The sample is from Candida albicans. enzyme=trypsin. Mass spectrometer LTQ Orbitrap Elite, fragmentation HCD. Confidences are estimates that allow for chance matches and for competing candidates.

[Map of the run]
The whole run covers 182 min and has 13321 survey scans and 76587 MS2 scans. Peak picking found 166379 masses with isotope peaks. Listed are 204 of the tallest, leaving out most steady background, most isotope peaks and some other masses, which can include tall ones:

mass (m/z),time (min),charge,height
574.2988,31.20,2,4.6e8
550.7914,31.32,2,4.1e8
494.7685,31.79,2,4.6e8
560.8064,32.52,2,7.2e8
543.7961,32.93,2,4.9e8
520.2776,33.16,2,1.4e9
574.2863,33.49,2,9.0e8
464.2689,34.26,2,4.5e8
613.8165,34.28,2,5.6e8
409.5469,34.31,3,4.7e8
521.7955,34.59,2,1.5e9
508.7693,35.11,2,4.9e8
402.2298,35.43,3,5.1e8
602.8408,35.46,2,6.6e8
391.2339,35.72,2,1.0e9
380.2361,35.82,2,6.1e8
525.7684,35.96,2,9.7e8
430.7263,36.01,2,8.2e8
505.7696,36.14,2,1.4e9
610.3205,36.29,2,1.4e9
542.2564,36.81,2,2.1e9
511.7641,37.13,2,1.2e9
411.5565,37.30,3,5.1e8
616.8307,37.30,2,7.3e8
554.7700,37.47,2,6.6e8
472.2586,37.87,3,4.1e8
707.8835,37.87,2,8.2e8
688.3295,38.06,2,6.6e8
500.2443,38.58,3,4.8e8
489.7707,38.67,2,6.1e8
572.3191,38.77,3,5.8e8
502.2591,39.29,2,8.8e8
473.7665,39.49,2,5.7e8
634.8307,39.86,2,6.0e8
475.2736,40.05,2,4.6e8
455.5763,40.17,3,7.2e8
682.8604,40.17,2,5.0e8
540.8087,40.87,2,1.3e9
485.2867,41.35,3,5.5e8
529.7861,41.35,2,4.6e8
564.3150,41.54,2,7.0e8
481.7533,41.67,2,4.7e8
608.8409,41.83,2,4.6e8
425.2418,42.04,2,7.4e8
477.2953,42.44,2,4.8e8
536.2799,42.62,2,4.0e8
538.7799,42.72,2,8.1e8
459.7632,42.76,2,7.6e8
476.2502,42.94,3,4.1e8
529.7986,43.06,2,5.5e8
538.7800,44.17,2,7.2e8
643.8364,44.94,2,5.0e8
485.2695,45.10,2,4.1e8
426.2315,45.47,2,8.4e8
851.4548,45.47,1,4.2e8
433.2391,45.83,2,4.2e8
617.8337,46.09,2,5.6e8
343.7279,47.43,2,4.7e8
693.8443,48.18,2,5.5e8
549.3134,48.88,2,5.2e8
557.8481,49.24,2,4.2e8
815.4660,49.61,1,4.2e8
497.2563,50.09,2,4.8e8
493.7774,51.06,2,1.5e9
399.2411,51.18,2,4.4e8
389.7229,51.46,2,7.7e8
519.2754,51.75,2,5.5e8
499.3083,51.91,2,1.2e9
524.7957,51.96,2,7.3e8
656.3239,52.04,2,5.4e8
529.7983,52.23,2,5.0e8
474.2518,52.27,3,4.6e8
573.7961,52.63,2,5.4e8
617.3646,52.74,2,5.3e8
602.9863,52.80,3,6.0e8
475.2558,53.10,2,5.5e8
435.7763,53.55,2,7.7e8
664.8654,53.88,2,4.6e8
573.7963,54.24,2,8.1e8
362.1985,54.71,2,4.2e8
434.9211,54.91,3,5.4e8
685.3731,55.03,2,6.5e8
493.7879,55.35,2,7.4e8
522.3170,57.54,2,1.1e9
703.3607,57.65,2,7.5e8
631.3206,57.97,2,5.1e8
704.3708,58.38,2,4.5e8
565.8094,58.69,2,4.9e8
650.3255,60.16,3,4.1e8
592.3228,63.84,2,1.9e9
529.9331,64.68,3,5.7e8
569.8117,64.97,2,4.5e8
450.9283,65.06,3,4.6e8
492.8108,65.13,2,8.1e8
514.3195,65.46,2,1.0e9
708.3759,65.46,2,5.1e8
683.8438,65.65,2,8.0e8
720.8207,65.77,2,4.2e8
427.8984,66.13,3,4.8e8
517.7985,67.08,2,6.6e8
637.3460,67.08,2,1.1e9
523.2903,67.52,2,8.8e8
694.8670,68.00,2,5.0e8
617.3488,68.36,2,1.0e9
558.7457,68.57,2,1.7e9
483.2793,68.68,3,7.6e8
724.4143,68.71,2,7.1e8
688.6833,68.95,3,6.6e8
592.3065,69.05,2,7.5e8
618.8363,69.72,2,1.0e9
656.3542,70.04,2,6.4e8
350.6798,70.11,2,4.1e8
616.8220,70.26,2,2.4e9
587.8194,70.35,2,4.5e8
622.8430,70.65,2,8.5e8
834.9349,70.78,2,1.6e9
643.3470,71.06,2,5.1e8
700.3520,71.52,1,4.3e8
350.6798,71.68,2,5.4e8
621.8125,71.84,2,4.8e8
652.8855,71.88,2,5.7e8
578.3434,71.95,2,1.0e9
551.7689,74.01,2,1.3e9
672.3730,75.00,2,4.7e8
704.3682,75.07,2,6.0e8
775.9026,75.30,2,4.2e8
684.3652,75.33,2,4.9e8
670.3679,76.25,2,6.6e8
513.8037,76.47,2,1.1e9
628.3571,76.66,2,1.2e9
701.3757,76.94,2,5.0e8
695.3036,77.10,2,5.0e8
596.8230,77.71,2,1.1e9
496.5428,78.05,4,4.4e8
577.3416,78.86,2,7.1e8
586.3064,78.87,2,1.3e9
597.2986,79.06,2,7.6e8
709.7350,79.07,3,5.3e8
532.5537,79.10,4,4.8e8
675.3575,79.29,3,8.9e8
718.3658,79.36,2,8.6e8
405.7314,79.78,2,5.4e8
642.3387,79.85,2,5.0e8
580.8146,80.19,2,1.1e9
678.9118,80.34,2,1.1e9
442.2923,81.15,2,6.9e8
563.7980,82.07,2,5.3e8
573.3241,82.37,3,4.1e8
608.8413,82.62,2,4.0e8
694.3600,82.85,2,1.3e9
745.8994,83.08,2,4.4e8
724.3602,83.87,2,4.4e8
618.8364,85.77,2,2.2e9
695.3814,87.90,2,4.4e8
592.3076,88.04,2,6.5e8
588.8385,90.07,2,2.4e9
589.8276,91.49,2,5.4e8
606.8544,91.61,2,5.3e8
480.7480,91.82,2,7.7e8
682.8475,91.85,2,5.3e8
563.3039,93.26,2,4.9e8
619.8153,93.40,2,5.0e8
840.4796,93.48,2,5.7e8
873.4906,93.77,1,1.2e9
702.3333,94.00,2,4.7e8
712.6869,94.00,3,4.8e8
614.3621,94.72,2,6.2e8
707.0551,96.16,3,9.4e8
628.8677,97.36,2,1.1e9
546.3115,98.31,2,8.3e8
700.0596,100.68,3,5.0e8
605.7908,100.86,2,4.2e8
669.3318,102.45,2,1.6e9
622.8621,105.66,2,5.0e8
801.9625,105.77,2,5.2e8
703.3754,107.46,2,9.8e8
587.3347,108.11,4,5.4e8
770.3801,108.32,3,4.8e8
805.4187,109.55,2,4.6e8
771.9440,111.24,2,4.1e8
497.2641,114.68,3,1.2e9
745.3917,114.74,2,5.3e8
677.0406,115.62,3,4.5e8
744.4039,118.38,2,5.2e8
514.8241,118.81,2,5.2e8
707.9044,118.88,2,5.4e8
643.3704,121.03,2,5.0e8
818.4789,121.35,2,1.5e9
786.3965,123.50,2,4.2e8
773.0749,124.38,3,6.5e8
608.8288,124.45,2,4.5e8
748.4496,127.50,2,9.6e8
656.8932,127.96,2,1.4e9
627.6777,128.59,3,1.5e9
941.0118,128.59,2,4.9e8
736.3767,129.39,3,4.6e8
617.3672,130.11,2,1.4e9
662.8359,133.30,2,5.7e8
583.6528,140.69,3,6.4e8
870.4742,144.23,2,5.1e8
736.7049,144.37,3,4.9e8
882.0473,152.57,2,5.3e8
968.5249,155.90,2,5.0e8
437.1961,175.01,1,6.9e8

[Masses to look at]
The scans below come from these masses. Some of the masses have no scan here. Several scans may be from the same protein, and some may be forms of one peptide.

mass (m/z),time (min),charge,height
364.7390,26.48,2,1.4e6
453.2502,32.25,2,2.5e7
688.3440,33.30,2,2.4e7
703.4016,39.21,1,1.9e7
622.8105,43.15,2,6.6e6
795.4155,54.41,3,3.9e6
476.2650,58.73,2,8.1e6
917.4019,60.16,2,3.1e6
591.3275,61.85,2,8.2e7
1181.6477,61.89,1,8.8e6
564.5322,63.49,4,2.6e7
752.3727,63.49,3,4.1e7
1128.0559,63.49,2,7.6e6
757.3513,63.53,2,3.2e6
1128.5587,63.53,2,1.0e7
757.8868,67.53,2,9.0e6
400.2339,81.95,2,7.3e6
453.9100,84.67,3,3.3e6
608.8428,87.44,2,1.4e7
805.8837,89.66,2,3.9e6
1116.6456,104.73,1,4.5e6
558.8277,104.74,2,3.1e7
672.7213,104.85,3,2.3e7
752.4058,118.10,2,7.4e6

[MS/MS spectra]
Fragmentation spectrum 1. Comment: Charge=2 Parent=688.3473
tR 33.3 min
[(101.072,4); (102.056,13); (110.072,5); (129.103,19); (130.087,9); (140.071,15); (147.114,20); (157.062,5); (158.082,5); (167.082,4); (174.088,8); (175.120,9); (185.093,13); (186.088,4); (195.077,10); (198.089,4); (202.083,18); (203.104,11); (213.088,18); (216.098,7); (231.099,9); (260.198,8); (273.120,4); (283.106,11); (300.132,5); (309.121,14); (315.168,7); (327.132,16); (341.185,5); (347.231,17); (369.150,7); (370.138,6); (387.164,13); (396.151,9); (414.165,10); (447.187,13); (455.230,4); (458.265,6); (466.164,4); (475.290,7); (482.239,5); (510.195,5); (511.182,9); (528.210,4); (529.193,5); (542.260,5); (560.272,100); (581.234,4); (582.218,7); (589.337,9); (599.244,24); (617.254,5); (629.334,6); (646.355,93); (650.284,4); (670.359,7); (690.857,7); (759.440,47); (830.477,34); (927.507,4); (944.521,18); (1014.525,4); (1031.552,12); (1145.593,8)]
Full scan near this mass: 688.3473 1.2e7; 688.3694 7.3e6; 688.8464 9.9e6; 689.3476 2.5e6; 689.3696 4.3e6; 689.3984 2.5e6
Fragment assignments:
- 147.114: y1 +K
- 260.198: y2 +L
- 347.231: y3 +S
- 475.290: y4 +Q
- 589.337: y5 +N
- 646.355: y6 +G
- 759.440: y7 +I
- 830.477: y8 +A
- 944.521: y9 +N
- 1031.552: y10 +S
- 1145.593: y11 +N
- 231.099: b2 +ET
- 617.254: b6
- 129.103: y1-H2O
- 130.087: y1-NH3
- 458.265: y4-NH3
- 629.334: y6-NH3
- 315.168: y6-NH3++
- 1014.525: y10-NH3
- 213.088: b2-H2O
- 327.132: b3-H2O
- 414.165: b4-H2O
- 528.210: b5-H2O
- 529.193: b5-NH3
- 599.244: b6-H2O
- 102.056: a1
- 203.104: a2
- 174.088: int. NS-CO
- 186.088: int. NA
- 198.089: int. TN-H2O
- 202.083: int. NS
- 216.098: int. TN
- 273.120: int. SNA
- 300.132: int. GNQ
- 387.164: int. NSNA
- 101.072: immonium Q
Top candidate: ETNSNAIGNQSLK - near certain
Source protein: Uncharacterized protein (CAALFM_C104590WA, A0A1D8PDB6)

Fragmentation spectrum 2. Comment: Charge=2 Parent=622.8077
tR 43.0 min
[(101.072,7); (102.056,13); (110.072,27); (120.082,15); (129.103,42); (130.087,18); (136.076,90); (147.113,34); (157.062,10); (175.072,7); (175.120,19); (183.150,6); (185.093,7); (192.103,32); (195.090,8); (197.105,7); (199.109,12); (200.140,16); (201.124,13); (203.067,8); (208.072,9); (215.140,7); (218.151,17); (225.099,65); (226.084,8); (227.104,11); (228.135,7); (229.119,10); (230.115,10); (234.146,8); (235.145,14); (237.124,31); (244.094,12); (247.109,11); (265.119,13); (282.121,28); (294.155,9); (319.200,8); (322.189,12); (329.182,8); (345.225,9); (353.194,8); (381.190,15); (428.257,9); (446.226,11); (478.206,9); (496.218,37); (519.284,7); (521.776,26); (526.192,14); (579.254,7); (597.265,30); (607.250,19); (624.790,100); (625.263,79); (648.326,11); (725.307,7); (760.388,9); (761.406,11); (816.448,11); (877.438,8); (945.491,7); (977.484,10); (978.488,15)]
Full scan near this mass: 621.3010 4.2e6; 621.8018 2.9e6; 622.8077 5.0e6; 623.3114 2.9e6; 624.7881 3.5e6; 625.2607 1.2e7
Fragment assignments:
- 147.113: y1 +K
- 218.151: y2 +A
- 816.448: y7
- 945.491: y8 +E
- 521.776: y9++ +P
- 203.067: b2 +SD
- 129.103: y1-H2O
- 130.087: y1-NH3
- 200.140: y2-H2O
- 201.124: y2-NH3
- 175.072: a2
- 102.056: immonium E
Top candidate: SDPENEELIAK - very likely
Source protein: Protein GVP36 (CAALFM_C111120CA, Q59WJ7)
Probable co-eluting peptide: YTTDIEEATAK/2 at m/z 621.30, with b2 265.119, y3 319.200, y6 648.326, y7 761.406, y9 977.484

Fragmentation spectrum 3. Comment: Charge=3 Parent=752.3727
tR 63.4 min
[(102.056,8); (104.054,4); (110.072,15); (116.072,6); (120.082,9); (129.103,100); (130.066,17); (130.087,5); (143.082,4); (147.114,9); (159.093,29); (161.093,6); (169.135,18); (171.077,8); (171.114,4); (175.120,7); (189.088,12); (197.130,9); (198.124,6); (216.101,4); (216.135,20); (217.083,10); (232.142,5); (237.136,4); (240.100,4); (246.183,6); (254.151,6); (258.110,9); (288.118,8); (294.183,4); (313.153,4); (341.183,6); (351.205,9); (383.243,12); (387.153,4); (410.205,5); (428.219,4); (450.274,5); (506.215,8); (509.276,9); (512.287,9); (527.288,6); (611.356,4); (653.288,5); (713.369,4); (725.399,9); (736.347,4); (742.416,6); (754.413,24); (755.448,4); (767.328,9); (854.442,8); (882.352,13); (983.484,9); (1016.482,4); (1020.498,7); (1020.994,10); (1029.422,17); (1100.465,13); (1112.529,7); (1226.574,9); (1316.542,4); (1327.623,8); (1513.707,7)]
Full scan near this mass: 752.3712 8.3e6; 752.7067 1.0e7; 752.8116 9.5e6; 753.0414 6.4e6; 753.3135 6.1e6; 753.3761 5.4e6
Fragment assignments:
- 147.114: y1 +K
- 246.183: y2 +V
- 383.243: y3 +H
- 512.287: y4 +E
- 611.356: y5 +V
- 725.399: y6 +N
- 854.442: y7 +E
- 983.484: y8 +E
- 1112.529: y9 +E
- 1226.574: y10 +N
- 1327.623: y11 +T
- 1513.707: y12 +W
- 1020.498: y18++
- 216.135: b2 +SK
- 742.416: b8
- 129.103: y1-H2O
- 130.087: y1-NH3
- 198.124: b2-H2O
- 254.151: int. PVG
- 341.183: int. PVGS
- 428.219: int. PVGSS
- 527.288: int. PVGSSV
- 102.056: immonium E
- 110.072: immonium H
- 159.093: immonium W
- 1020.994: y18++ 13C
Top candidate: SKPVGSSVWTNEEENVEHVK - near certain
Source protein: Mitochondrial peculiar membrane protein 1 (CAALFM_CR03120WA, A0A1D8PSE0)

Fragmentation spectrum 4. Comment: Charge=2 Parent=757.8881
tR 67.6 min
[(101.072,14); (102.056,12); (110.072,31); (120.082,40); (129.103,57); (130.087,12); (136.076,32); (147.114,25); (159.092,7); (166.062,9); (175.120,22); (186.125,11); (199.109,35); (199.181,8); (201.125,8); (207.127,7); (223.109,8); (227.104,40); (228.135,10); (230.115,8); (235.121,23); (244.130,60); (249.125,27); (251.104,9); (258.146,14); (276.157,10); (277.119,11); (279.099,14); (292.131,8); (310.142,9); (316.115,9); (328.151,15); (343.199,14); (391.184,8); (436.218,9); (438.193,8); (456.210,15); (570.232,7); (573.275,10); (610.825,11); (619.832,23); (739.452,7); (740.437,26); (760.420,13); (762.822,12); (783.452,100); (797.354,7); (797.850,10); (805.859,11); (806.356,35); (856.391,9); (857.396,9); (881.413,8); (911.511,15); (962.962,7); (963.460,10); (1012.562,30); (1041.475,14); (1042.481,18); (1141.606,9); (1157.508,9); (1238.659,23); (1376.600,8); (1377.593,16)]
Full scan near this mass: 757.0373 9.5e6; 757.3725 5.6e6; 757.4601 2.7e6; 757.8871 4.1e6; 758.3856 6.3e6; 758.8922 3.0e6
Fragment assignments:
- 175.120: y1 +R
- 783.452: y7
- 911.511: y8 +Q
- 1012.562: y9 +T
- 1141.606: y10 +E
- 1238.659: y11 +P
- 619.832: y11++
- 277.119: b2 +FE
- 1042.481: b9
- 610.825: y11-H2O++
- 249.125: a2
- 310.142: int. PET-H2O
- 328.151: int. PET
- 456.210: int. PETQ
- 101.072: immonium Q
- 102.056: immonium E
- 120.082: immonium F
Top candidate: FEPETQPNVNALR - near certain
Source protein: Uncharacterized protein (CAALFM_C600900CA, Q59WW1)

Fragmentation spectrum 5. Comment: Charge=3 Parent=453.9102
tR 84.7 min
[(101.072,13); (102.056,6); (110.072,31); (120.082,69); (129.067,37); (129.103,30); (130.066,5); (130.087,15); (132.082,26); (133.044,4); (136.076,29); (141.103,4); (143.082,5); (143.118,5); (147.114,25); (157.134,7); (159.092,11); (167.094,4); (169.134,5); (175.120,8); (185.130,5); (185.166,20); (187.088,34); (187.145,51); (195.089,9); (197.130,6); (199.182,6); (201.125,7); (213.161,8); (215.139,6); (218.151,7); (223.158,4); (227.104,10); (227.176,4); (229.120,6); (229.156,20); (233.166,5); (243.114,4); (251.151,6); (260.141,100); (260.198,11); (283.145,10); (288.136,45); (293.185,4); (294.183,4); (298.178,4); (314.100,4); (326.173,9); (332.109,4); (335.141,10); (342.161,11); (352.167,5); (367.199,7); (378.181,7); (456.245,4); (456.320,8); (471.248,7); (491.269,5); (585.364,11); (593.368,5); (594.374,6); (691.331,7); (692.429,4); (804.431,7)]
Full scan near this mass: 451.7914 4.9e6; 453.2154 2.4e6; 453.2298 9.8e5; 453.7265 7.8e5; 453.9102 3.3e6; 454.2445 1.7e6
Fragment assignments:
- 147.114: y1 +K
- 218.151: y2 +A
- 378.181: y3 +C[Carbamidomethyl]
- 491.269: y4 +I
- 804.431: y7 +LAE
- 471.248: y8++ +H
- 215.139: b2 +TL
- 129.103: y1-H2O
- 130.087: y1-NH3
- 201.125: y2-NH3
- 197.130: b2-H2O
- 187.145: a2
- 102.056: immonium E
- 110.072: immonium H
- 120.082: immonium F
- 133.044: immonium C(cam)
Top candidate: TLFGHLAEIC[Carbamidomethyl]AK - near certain
Source protein: Protein GVP36 (CAALFM_C111120CA, Q59WJ7)

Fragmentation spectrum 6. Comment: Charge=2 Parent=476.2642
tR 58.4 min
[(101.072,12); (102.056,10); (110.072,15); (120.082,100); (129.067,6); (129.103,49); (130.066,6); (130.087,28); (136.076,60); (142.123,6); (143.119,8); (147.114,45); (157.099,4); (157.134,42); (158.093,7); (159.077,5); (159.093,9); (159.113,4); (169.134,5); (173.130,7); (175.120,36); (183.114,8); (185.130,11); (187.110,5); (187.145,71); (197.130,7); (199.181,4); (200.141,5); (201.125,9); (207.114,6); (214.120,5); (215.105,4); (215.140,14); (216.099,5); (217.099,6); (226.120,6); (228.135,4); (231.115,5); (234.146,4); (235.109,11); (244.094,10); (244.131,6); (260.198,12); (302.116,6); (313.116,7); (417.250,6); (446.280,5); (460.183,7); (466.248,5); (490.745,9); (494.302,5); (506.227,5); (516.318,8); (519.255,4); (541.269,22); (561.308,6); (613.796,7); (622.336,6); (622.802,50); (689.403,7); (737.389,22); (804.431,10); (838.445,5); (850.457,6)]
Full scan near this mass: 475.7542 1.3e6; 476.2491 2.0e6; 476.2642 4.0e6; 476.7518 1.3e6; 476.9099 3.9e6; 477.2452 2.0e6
Fragment assignments:
- 147.114: y1 +K
- 260.198: y2 +I
- 494.302: y4 +SF
- 737.389: y6 +NE
- 215.140: b2 +TL
- 129.103: y1-H2O
- 130.087: y1-NH3
- 197.130: b2-H2O
- 187.145: a2
- 102.056: immonium E
- 120.082: immonium F
Top candidate: TLNESFIK - near certain
Source protein: Protein GVP36 (CAALFM_C111120CA, Q59WJ7)
Probable co-eluting peptide: FDKDWLK/2 at m/z 476.25, with y3 446.280, b4 506.227, y4 561.308, y5 689.403, y6 804.431

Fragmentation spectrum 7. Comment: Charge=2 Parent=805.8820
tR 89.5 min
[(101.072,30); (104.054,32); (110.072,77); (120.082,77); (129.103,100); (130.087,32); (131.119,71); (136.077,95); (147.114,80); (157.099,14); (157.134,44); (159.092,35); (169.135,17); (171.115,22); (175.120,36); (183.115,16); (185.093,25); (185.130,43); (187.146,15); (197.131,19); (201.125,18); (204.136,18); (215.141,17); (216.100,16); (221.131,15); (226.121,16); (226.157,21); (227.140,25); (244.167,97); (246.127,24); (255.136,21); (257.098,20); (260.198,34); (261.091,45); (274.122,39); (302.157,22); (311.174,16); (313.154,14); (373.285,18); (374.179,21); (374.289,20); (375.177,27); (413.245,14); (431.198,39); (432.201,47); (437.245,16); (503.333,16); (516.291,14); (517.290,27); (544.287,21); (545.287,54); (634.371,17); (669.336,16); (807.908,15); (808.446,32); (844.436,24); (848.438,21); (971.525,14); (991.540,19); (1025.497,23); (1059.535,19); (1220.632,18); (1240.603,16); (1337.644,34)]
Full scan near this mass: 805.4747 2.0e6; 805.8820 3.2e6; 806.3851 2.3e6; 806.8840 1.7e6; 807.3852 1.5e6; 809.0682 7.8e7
Fragment assignments:
- 147.114: y1 +K
- 244.167: y2 +P
- 1025.497: y8
- 1240.603: y10 +SQ
- 1337.644: y11 +P
- 274.122: b2 +IC[Carbamidomethyl]
- 129.103: y1-H2O
- 130.087: y1-NH3
- 226.157: y2-H2O
- 227.140: y2-NH3
- 246.127: a2
- 313.154: int. PSQ
- 101.072: immonium Q
- 120.082: immonium F
- 136.077: immonium Y
Top candidate: IC[Carbamidomethyl]PSQFDENYLPK - very likely
Source protein: Uncharacterized protein (CAALFM_C600900CA, Q59WW1)

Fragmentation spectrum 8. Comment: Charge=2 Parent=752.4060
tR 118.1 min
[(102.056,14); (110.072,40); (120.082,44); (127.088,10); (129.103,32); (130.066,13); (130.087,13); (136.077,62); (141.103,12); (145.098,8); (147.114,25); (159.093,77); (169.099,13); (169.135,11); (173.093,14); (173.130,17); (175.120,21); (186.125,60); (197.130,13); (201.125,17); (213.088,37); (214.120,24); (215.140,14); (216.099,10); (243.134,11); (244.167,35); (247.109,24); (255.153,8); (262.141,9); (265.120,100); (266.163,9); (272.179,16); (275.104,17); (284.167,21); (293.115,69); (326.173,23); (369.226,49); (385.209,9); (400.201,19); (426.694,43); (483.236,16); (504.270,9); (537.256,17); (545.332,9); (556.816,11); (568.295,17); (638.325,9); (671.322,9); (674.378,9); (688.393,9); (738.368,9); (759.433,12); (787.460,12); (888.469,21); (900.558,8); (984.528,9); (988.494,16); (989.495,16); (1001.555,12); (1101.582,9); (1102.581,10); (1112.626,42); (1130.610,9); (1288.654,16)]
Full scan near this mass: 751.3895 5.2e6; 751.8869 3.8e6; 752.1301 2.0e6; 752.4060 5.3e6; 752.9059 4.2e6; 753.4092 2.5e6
Fragment assignments:
- 147.114: y1 +K
- 244.167: y2 +P
- 545.332: y5 +TSL
- 674.378: y6 +E
- 787.460: y7 +L
- 1112.626: y10 +PDI
- 556.816: y10++
- 293.115: b2 +EY
- 129.103: y1-H2O
- 130.087: y1-NH3
- 275.104: b2-H2O
- 102.056: a1
- 265.120: a2
- 326.173: int. PDI
- 136.077: immonium Y
Top candidate: EYVPDILETSLPK - near certain
Source protein: Uncharacterized protein (CAALFM_C600900CA, Q59WW1)
Probable co-eluting peptide: LSTAEIEAALIEDK/2 at m/z 751.90, with b2 201.125, y2 262.141, y4 504.270, y6 688.393, y7 759.433, y8 888.469, y9 1001.555

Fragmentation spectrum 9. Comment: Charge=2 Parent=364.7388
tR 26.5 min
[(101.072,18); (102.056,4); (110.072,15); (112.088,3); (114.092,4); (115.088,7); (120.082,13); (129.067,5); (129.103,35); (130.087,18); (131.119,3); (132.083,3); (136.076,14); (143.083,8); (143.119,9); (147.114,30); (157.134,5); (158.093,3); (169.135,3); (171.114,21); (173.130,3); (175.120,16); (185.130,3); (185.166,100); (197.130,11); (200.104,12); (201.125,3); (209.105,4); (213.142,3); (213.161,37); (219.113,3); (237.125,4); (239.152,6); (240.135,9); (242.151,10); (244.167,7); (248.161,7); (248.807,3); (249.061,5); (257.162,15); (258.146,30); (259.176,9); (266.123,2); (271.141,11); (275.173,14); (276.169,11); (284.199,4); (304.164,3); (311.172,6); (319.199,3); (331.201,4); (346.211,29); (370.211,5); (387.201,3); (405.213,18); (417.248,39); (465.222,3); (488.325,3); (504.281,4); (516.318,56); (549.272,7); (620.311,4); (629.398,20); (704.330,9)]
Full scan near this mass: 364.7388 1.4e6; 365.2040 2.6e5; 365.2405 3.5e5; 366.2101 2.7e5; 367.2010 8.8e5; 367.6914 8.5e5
Fragment assignments:
- 147.114: y1 +K
- 275.173: y2 +Q
- 346.211: y3 +A
- 417.248: y4 +A
- 516.318: y5 +V
- 629.398: y6 +L
- 213.161: b2 +VL
- 129.103: y1-H2O
- 130.087: y1-NH3
- 257.162: y2-H2O
- 258.146: y2-NH3
- 185.166: a2
- 115.088: int. AA-CO
- 143.083: int. AA
- 143.119: int. VA-CO
- 171.114: int. VA
- 200.104: int. AQ
- 242.151: int. VAA
- 271.141: int. AAQ
- 284.199: int. LVA
- 370.211: int. VAAQ
- 101.072: immonium Q
Top candidate: VLVAAQK - near certain
Source protein: Protein GVP36 (CAALFM_C111120CA, Q59WJ7)

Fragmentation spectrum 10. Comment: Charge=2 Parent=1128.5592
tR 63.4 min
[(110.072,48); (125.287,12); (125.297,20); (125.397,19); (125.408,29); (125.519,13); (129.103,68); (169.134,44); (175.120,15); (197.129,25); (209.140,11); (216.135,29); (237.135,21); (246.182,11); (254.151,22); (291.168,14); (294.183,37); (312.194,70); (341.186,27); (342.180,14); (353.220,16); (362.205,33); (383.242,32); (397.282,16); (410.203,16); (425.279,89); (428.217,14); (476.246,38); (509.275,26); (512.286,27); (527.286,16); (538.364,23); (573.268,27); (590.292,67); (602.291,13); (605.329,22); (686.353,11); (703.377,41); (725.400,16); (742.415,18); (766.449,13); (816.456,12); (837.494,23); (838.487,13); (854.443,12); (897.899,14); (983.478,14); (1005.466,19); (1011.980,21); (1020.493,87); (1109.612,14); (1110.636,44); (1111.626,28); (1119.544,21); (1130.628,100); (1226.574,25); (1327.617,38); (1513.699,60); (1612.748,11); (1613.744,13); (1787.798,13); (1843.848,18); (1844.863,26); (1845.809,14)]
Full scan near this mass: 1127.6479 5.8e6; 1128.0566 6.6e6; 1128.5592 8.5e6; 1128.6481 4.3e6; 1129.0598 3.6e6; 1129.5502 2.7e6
Fragment assignments:
- 246.182: y2 +VK
- 383.242: y3 +H
- 512.286: y4 +E
- 725.400: y6 +NV
- 854.443: y7 +E
- 983.478: y8 +E
- 1226.574: y10 +NE
- 1327.617: y11 +T
- 1513.699: y12 +W
- 1612.748: y13 +V
- 1843.848: y16 +GSS
- 1020.493: y18++ +PV
- 216.135: b2 +SK
- 742.415: b8
- 1005.466: b18++
- 129.103: y1-H2O
- 1011.980: y18-NH3++
- 1119.544: parent-NH3++
- 254.151: int. PVG
- 341.186: int. PVGS
- 428.217: int. PVGSS
- 527.286: int. PVGSSV
- 110.072: immonium H
- 1613.744: y13 13C
- 1844.863: y16 13C
Top candidate: SKPVGSSVWTNEEENVEHVK with an M+1 precursor - near certain
Source protein: Mitochondrial peculiar membrane protein 1 (CAALFM_CR03120WA, A0A1D8PSE0)

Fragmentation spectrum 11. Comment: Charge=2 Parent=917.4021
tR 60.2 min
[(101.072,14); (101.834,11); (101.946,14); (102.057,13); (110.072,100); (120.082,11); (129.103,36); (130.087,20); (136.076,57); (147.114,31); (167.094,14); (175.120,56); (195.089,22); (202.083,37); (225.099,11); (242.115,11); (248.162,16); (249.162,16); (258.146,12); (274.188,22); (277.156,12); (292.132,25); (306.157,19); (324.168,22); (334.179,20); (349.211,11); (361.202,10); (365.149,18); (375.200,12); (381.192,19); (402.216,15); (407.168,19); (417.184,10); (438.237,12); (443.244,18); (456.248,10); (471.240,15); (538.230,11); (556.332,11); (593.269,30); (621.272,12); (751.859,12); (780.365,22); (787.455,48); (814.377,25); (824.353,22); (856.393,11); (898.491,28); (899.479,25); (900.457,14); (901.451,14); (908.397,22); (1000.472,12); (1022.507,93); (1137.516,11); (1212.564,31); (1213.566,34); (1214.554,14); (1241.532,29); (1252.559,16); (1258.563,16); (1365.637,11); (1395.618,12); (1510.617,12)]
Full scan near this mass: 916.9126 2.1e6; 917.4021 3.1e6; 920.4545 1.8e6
Fragment assignments:
- 147.114: y1 +K
- 248.162: y2 +T
- 349.211: y3 +T
- 856.393: y7
- 1241.532: y10 +PQC[Carbamidomethyl]
- 621.272: y10++
- 824.353: y14++
- 324.168: b3 +VSH
- 381.192: b4 +G
- 593.269: b6 +PD
- 129.103: y1-H2O
- 130.087: y1-NH3
- 306.157: b3-H2O
- 908.397: parent-H2O++
- 407.168: int. HGPD
- 101.072: immonium Q
- 110.072: immonium H
- 120.082: immonium F
Top candidate: VSHGPDPQC[Carbamidomethyl]MFNDTTK - near certain
Source protein: Uncharacterized protein (CAALFM_C600900CA, Q59WW1)

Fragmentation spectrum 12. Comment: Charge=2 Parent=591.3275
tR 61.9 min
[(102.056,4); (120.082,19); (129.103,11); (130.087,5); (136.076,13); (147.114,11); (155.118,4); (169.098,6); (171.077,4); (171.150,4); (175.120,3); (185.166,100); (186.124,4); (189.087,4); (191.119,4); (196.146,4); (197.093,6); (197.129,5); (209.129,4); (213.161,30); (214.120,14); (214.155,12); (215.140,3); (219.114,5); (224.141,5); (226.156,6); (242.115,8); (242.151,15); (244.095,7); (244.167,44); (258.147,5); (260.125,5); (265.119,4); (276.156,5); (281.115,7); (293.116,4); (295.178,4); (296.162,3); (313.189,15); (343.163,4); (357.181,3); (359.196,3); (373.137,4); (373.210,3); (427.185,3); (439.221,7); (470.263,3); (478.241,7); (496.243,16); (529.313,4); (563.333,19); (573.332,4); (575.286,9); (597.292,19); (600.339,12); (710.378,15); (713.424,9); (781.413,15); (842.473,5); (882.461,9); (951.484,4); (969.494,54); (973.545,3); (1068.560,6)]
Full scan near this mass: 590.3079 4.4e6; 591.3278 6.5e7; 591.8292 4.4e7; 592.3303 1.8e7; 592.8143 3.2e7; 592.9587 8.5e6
Fragment assignments:
- 147.114: y1 +K
- 276.156: y2 +E
- 439.221: y3 +Y
- 496.243: y4 +G
- 597.292: y5 +T
- 710.378: y6 +L
- 781.413: y7 +A
- 882.461: y8 +T
- 969.494: y9 +S
- 1068.560: y10 +V
- 213.161: b2 +LV
- 129.103: y1-H2O
- 130.087: y1-NH3
- 258.147: y2-H2O
- 951.484: y9-H2O
- 185.166: a2
- 171.077: int. ST-H2O
- 189.087: int. ST
- 197.129: int. LT-H2O
- 215.140: int. LT
- 242.115: int. STA-H2O
- 260.125: int. STA
- 265.119: int. YE-CO
- 293.116: int. YE
- 359.196: int. VSTA
- 373.210: int. STAL
- 102.056: immonium E
- 136.076: immonium Y
Top candidate: LVSTALTGYEK - near certain
Source protein: Large ribosomal subunit protein bL33m (CAALFM_C306240CA, A0A1D8PKF3)

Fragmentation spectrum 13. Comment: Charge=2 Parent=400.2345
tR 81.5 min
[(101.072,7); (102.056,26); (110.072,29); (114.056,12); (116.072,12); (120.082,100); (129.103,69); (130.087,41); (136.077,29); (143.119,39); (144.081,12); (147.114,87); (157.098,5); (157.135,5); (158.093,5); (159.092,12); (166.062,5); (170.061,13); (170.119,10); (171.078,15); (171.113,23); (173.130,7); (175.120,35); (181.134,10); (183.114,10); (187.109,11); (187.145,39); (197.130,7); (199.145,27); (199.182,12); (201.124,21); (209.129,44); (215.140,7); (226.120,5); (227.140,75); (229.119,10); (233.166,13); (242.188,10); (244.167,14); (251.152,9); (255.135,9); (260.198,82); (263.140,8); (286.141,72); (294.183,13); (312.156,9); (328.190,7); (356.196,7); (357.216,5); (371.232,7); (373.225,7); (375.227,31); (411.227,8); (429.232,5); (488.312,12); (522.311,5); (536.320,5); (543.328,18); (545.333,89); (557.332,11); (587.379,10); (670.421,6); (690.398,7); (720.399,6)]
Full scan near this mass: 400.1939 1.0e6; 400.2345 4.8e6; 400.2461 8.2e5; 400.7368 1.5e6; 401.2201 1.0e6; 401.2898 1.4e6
Fragment assignments:
- 147.114: y1 +K
- 260.198: y2 +L
- 375.227: y3 +D
- 488.312: y4 +L
- 312.156: b3 +DVP
- 129.103: y1-H2O
- 130.087: y1-NH3
- 242.188: y2-H2O
- 357.216: y3-H2O
- 187.109: a2
Top candidate: DVPLDLK - long shot or DVPLDIK - long shot
These differ only by I and L, which have the same mass.
Source protein: Snf5p (SNF5, A0A1D8PJZ6), if the peptide is right

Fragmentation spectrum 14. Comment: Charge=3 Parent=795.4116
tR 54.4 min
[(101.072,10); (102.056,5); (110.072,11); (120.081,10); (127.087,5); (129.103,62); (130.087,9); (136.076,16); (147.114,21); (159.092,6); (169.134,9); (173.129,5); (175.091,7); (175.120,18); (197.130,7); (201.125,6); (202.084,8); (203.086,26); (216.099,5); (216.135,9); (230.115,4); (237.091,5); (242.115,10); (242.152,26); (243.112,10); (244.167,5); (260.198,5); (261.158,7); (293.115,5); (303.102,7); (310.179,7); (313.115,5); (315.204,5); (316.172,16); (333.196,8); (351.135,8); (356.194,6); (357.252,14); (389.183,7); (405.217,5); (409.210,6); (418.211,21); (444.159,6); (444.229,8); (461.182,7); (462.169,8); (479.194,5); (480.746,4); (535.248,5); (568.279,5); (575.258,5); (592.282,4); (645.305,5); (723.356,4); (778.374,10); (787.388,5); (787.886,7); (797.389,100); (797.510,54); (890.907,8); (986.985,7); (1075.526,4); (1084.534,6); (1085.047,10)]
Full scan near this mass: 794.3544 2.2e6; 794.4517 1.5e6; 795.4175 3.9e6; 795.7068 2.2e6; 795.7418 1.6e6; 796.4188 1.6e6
Fragment assignments:
- 147.114: y1 +K
- 1084.534: y19++
- 723.356: y19+++
- 216.135: b2 +SK
- 129.103: y1-H2O
- 130.087: y1-NH3
- 357.252: y3-NH3
- 1075.526: y19-H2O++
- 102.056: immonium E
- 110.072: immonium H
- 159.092: immonium W
Top candidate: SKPVGSSVWTNEEENVEHVKK with an M+1 precursor - toss-up
Source protein: Mitochondrial peculiar membrane protein 1 (CAALFM_CR03120WA, A0A1D8PSE0), if the peptide is right

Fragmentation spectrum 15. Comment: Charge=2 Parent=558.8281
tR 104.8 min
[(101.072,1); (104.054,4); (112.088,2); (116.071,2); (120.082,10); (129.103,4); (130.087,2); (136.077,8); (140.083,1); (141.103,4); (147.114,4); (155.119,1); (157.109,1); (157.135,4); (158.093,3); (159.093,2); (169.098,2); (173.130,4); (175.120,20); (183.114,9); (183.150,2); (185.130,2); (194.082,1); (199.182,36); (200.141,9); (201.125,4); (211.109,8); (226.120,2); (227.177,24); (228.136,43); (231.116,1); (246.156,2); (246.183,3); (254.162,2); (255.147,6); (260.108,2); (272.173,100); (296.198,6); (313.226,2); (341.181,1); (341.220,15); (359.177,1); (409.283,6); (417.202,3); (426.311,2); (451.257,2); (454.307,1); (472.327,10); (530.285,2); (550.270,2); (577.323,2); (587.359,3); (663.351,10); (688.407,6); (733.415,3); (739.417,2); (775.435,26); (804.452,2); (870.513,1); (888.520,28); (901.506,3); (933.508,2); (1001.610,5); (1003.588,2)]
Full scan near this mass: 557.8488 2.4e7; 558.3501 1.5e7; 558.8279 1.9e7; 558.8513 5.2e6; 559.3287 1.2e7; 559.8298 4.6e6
Fragment assignments:
- 175.120: y1 +R
- 272.173: y2 +P
- 550.270: y4 +YD
- 663.351: y5 +L
- 228.136: b2 +LN
- 341.220: b3 +L
- 454.307: b4 +I
- 157.109: y1-H2O
- 158.093: y1-NH3
- 254.162: y2-H2O
- 255.147: y2-NH3
- 211.109: b2-NH3
- 200.141: a2
- 313.226: a3
- 426.311: a4
- 199.182: int. LI-CO
- 227.177: int. LI
- 112.088: immonium R-NH3
- 136.077: immonium Y
Top candidate: LNLILYDPR - near certain
Source protein: Large ribosomal subunit protein bL33m (CAALFM_C306240CA, A0A1D8PKF3)

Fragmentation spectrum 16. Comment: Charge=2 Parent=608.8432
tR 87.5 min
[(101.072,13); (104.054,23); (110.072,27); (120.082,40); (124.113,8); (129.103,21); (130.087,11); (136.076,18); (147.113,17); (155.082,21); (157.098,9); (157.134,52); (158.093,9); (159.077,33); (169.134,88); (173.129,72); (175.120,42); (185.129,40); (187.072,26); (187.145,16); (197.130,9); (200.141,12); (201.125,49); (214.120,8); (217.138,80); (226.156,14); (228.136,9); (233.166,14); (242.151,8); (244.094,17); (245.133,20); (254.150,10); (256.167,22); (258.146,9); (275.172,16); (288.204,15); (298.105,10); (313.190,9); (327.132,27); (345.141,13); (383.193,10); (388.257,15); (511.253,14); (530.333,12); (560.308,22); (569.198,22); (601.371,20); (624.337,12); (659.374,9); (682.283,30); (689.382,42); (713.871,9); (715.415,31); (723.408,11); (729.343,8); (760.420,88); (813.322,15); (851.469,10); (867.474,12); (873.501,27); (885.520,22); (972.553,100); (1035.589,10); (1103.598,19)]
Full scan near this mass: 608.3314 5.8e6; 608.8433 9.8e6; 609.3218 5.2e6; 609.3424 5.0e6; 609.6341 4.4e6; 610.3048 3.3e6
Fragment assignments:
- 175.120: y1 +R
- 288.204: y2 +I
- 530.333: y4 +EL
- 601.371: y5 +A
- 715.415: y6 +N
- 885.520: y8 +GL
- 972.553: y9 +S
- 1103.598: y10 +M
- 245.133: b2 +IM
- 158.093: y1-NH3
- 217.138: a2
- 258.146: int. SGL
- 104.054: immonium M
Top candidate: IMSGLNAELIR - near certain
Source protein: Protein GVP36 (CAALFM_C111120CA, Q59WJ7)
Probable co-eluting peptide: DSNHDLMPGVTVGDIGAK/3 at m/z 609.30, with y1 147.113, y3 275.172, y4 388.257, y6 560.308, b5 569.198, y7 659.374, b6 682.283, y8 760.420, b7 813.322

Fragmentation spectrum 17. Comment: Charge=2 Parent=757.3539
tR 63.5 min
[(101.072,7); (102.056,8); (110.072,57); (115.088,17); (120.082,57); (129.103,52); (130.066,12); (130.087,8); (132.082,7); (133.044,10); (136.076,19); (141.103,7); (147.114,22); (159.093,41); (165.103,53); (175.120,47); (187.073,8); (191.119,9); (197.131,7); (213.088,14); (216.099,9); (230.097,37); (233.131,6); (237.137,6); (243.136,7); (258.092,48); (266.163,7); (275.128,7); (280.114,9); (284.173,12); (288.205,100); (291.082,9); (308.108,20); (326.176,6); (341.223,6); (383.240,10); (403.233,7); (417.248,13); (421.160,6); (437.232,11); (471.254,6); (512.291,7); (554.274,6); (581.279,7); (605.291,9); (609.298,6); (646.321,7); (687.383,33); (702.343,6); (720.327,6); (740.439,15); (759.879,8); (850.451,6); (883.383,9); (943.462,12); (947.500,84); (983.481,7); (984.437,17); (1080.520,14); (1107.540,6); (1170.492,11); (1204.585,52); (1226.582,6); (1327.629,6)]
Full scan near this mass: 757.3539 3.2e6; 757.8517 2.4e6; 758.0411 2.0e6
Compared with scan 3, this peptide measures about 741.40 Da lighter. Recurring here: scan 3's y1, y3, y4, y8, y10 and y11.
Fragment assignments:
- 147.114: y1 +K
- 383.240: y3 +HV
- 512.291: y4 +E
- 983.481: y8
- 1226.582: y10 +NE
- 1327.629: y11 +T
- 129.103: y1-H2O
- 130.087: y1-NH3
- 102.056: immonium E
- 110.072: immonium H
- 159.093: immonium W
Top candidate: WTNEEENVEHVK - likely
Source protein: Mitochondrial peculiar membrane protein 1 (CAALFM_CR03120WA, A0A1D8PSE0), if the peptide is right

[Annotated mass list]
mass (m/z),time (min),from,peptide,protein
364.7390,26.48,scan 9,VLVAAQK,Protein GVP36 (Q59WJ7)
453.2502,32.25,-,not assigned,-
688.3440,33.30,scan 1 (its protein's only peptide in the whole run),ETNSNAIGNQSLK,Uncharacterized protein (A0A1D8PDB6) (rests on one peptide)
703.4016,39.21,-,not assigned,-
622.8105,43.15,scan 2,SDPENEELIAK,Protein GVP36 (Q59WJ7)
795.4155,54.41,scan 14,SKPVGSSVWTNEEENVEHVKK with an M+1 precursor (only a guess),"Mitochondrial peculiar membrane protein 1 (A0A1D8PSE0), if the peptide is right"
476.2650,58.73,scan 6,TLNESFIK,Protein GVP36 (Q59WJ7)
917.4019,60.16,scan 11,VSHGPDPQC[Carbamidomethyl]MFNDTTK,Uncharacterized protein (Q59WW1)
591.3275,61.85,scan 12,LVSTALTGYEK,Large ribosomal subunit protein bL33m (A0A1D8PKF3)
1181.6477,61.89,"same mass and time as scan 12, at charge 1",LVSTALTGYEK,Large ribosomal subunit protein bL33m (A0A1D8PKF3)
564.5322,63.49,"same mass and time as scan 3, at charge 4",SKPVGSSVWTNEEENVEHVK,Mitochondrial peculiar membrane protein 1 (A0A1D8PSE0)
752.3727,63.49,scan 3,SKPVGSSVWTNEEENVEHVK,Mitochondrial peculiar membrane protein 1 (A0A1D8PSE0)
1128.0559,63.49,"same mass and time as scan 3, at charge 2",SKPVGSSVWTNEEENVEHVK,Mitochondrial peculiar membrane protein 1 (A0A1D8PSE0)
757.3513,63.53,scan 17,WTNEEENVEHVK (uncertain),"Mitochondrial peculiar membrane protein 1 (A0A1D8PSE0), if the peptide is right"
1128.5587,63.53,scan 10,SKPVGSSVWTNEEENVEHVK with an M+1 precursor,Mitochondrial peculiar membrane protein 1 (A0A1D8PSE0)
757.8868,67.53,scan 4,FEPETQPNVNALR,Uncharacterized protein (Q59WW1)
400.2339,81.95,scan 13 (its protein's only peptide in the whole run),DVPLDLK (only a guess),"SNF5, if the peptide is right (rests on one peptide)"
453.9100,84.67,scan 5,TLFGHLAEIC[Carbamidomethyl]AK,Protein GVP36 (Q59WJ7)
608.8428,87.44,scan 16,IMSGLNAELIR,Protein GVP36 (Q59WJ7)
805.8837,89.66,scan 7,IC[Carbamidomethyl]PSQFDENYLPK,Uncharacterized protein (Q59WW1)
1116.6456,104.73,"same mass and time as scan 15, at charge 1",LNLILYDPR,Large ribosomal subunit protein bL33m (A0A1D8PKF3)
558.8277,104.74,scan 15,LNLILYDPR,Large ribosomal subunit protein bL33m (A0A1D8PKF3)
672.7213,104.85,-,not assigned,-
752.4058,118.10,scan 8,EYVPDILETSLPK,Uncharacterized protein (Q59WW1)

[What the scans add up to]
- Scans 2, 5, 6, 9 and 16: 5 peptides of Protein GVP36 (CAALFM_C111120CA, Q59WJ7). These scans cover residues 175-186, 223-241, 266-276 and 306-312 of its 342 residues.
- Scans 4, 7, 8 and 11: 4 peptides of Uncharacterized protein (CAALFM_C600900CA, Q59WW1). These scans cover residues 100-112, 123-135, 171-186 and 285-297 of its 299 residues.
- Scans 12 and 15: 2 peptides of Large ribosomal subunit protein bL33m (CAALFM_C306240CA, A0A1D8PKF3). These scans cover residues 13-23 and 34-42 of its 70 residues.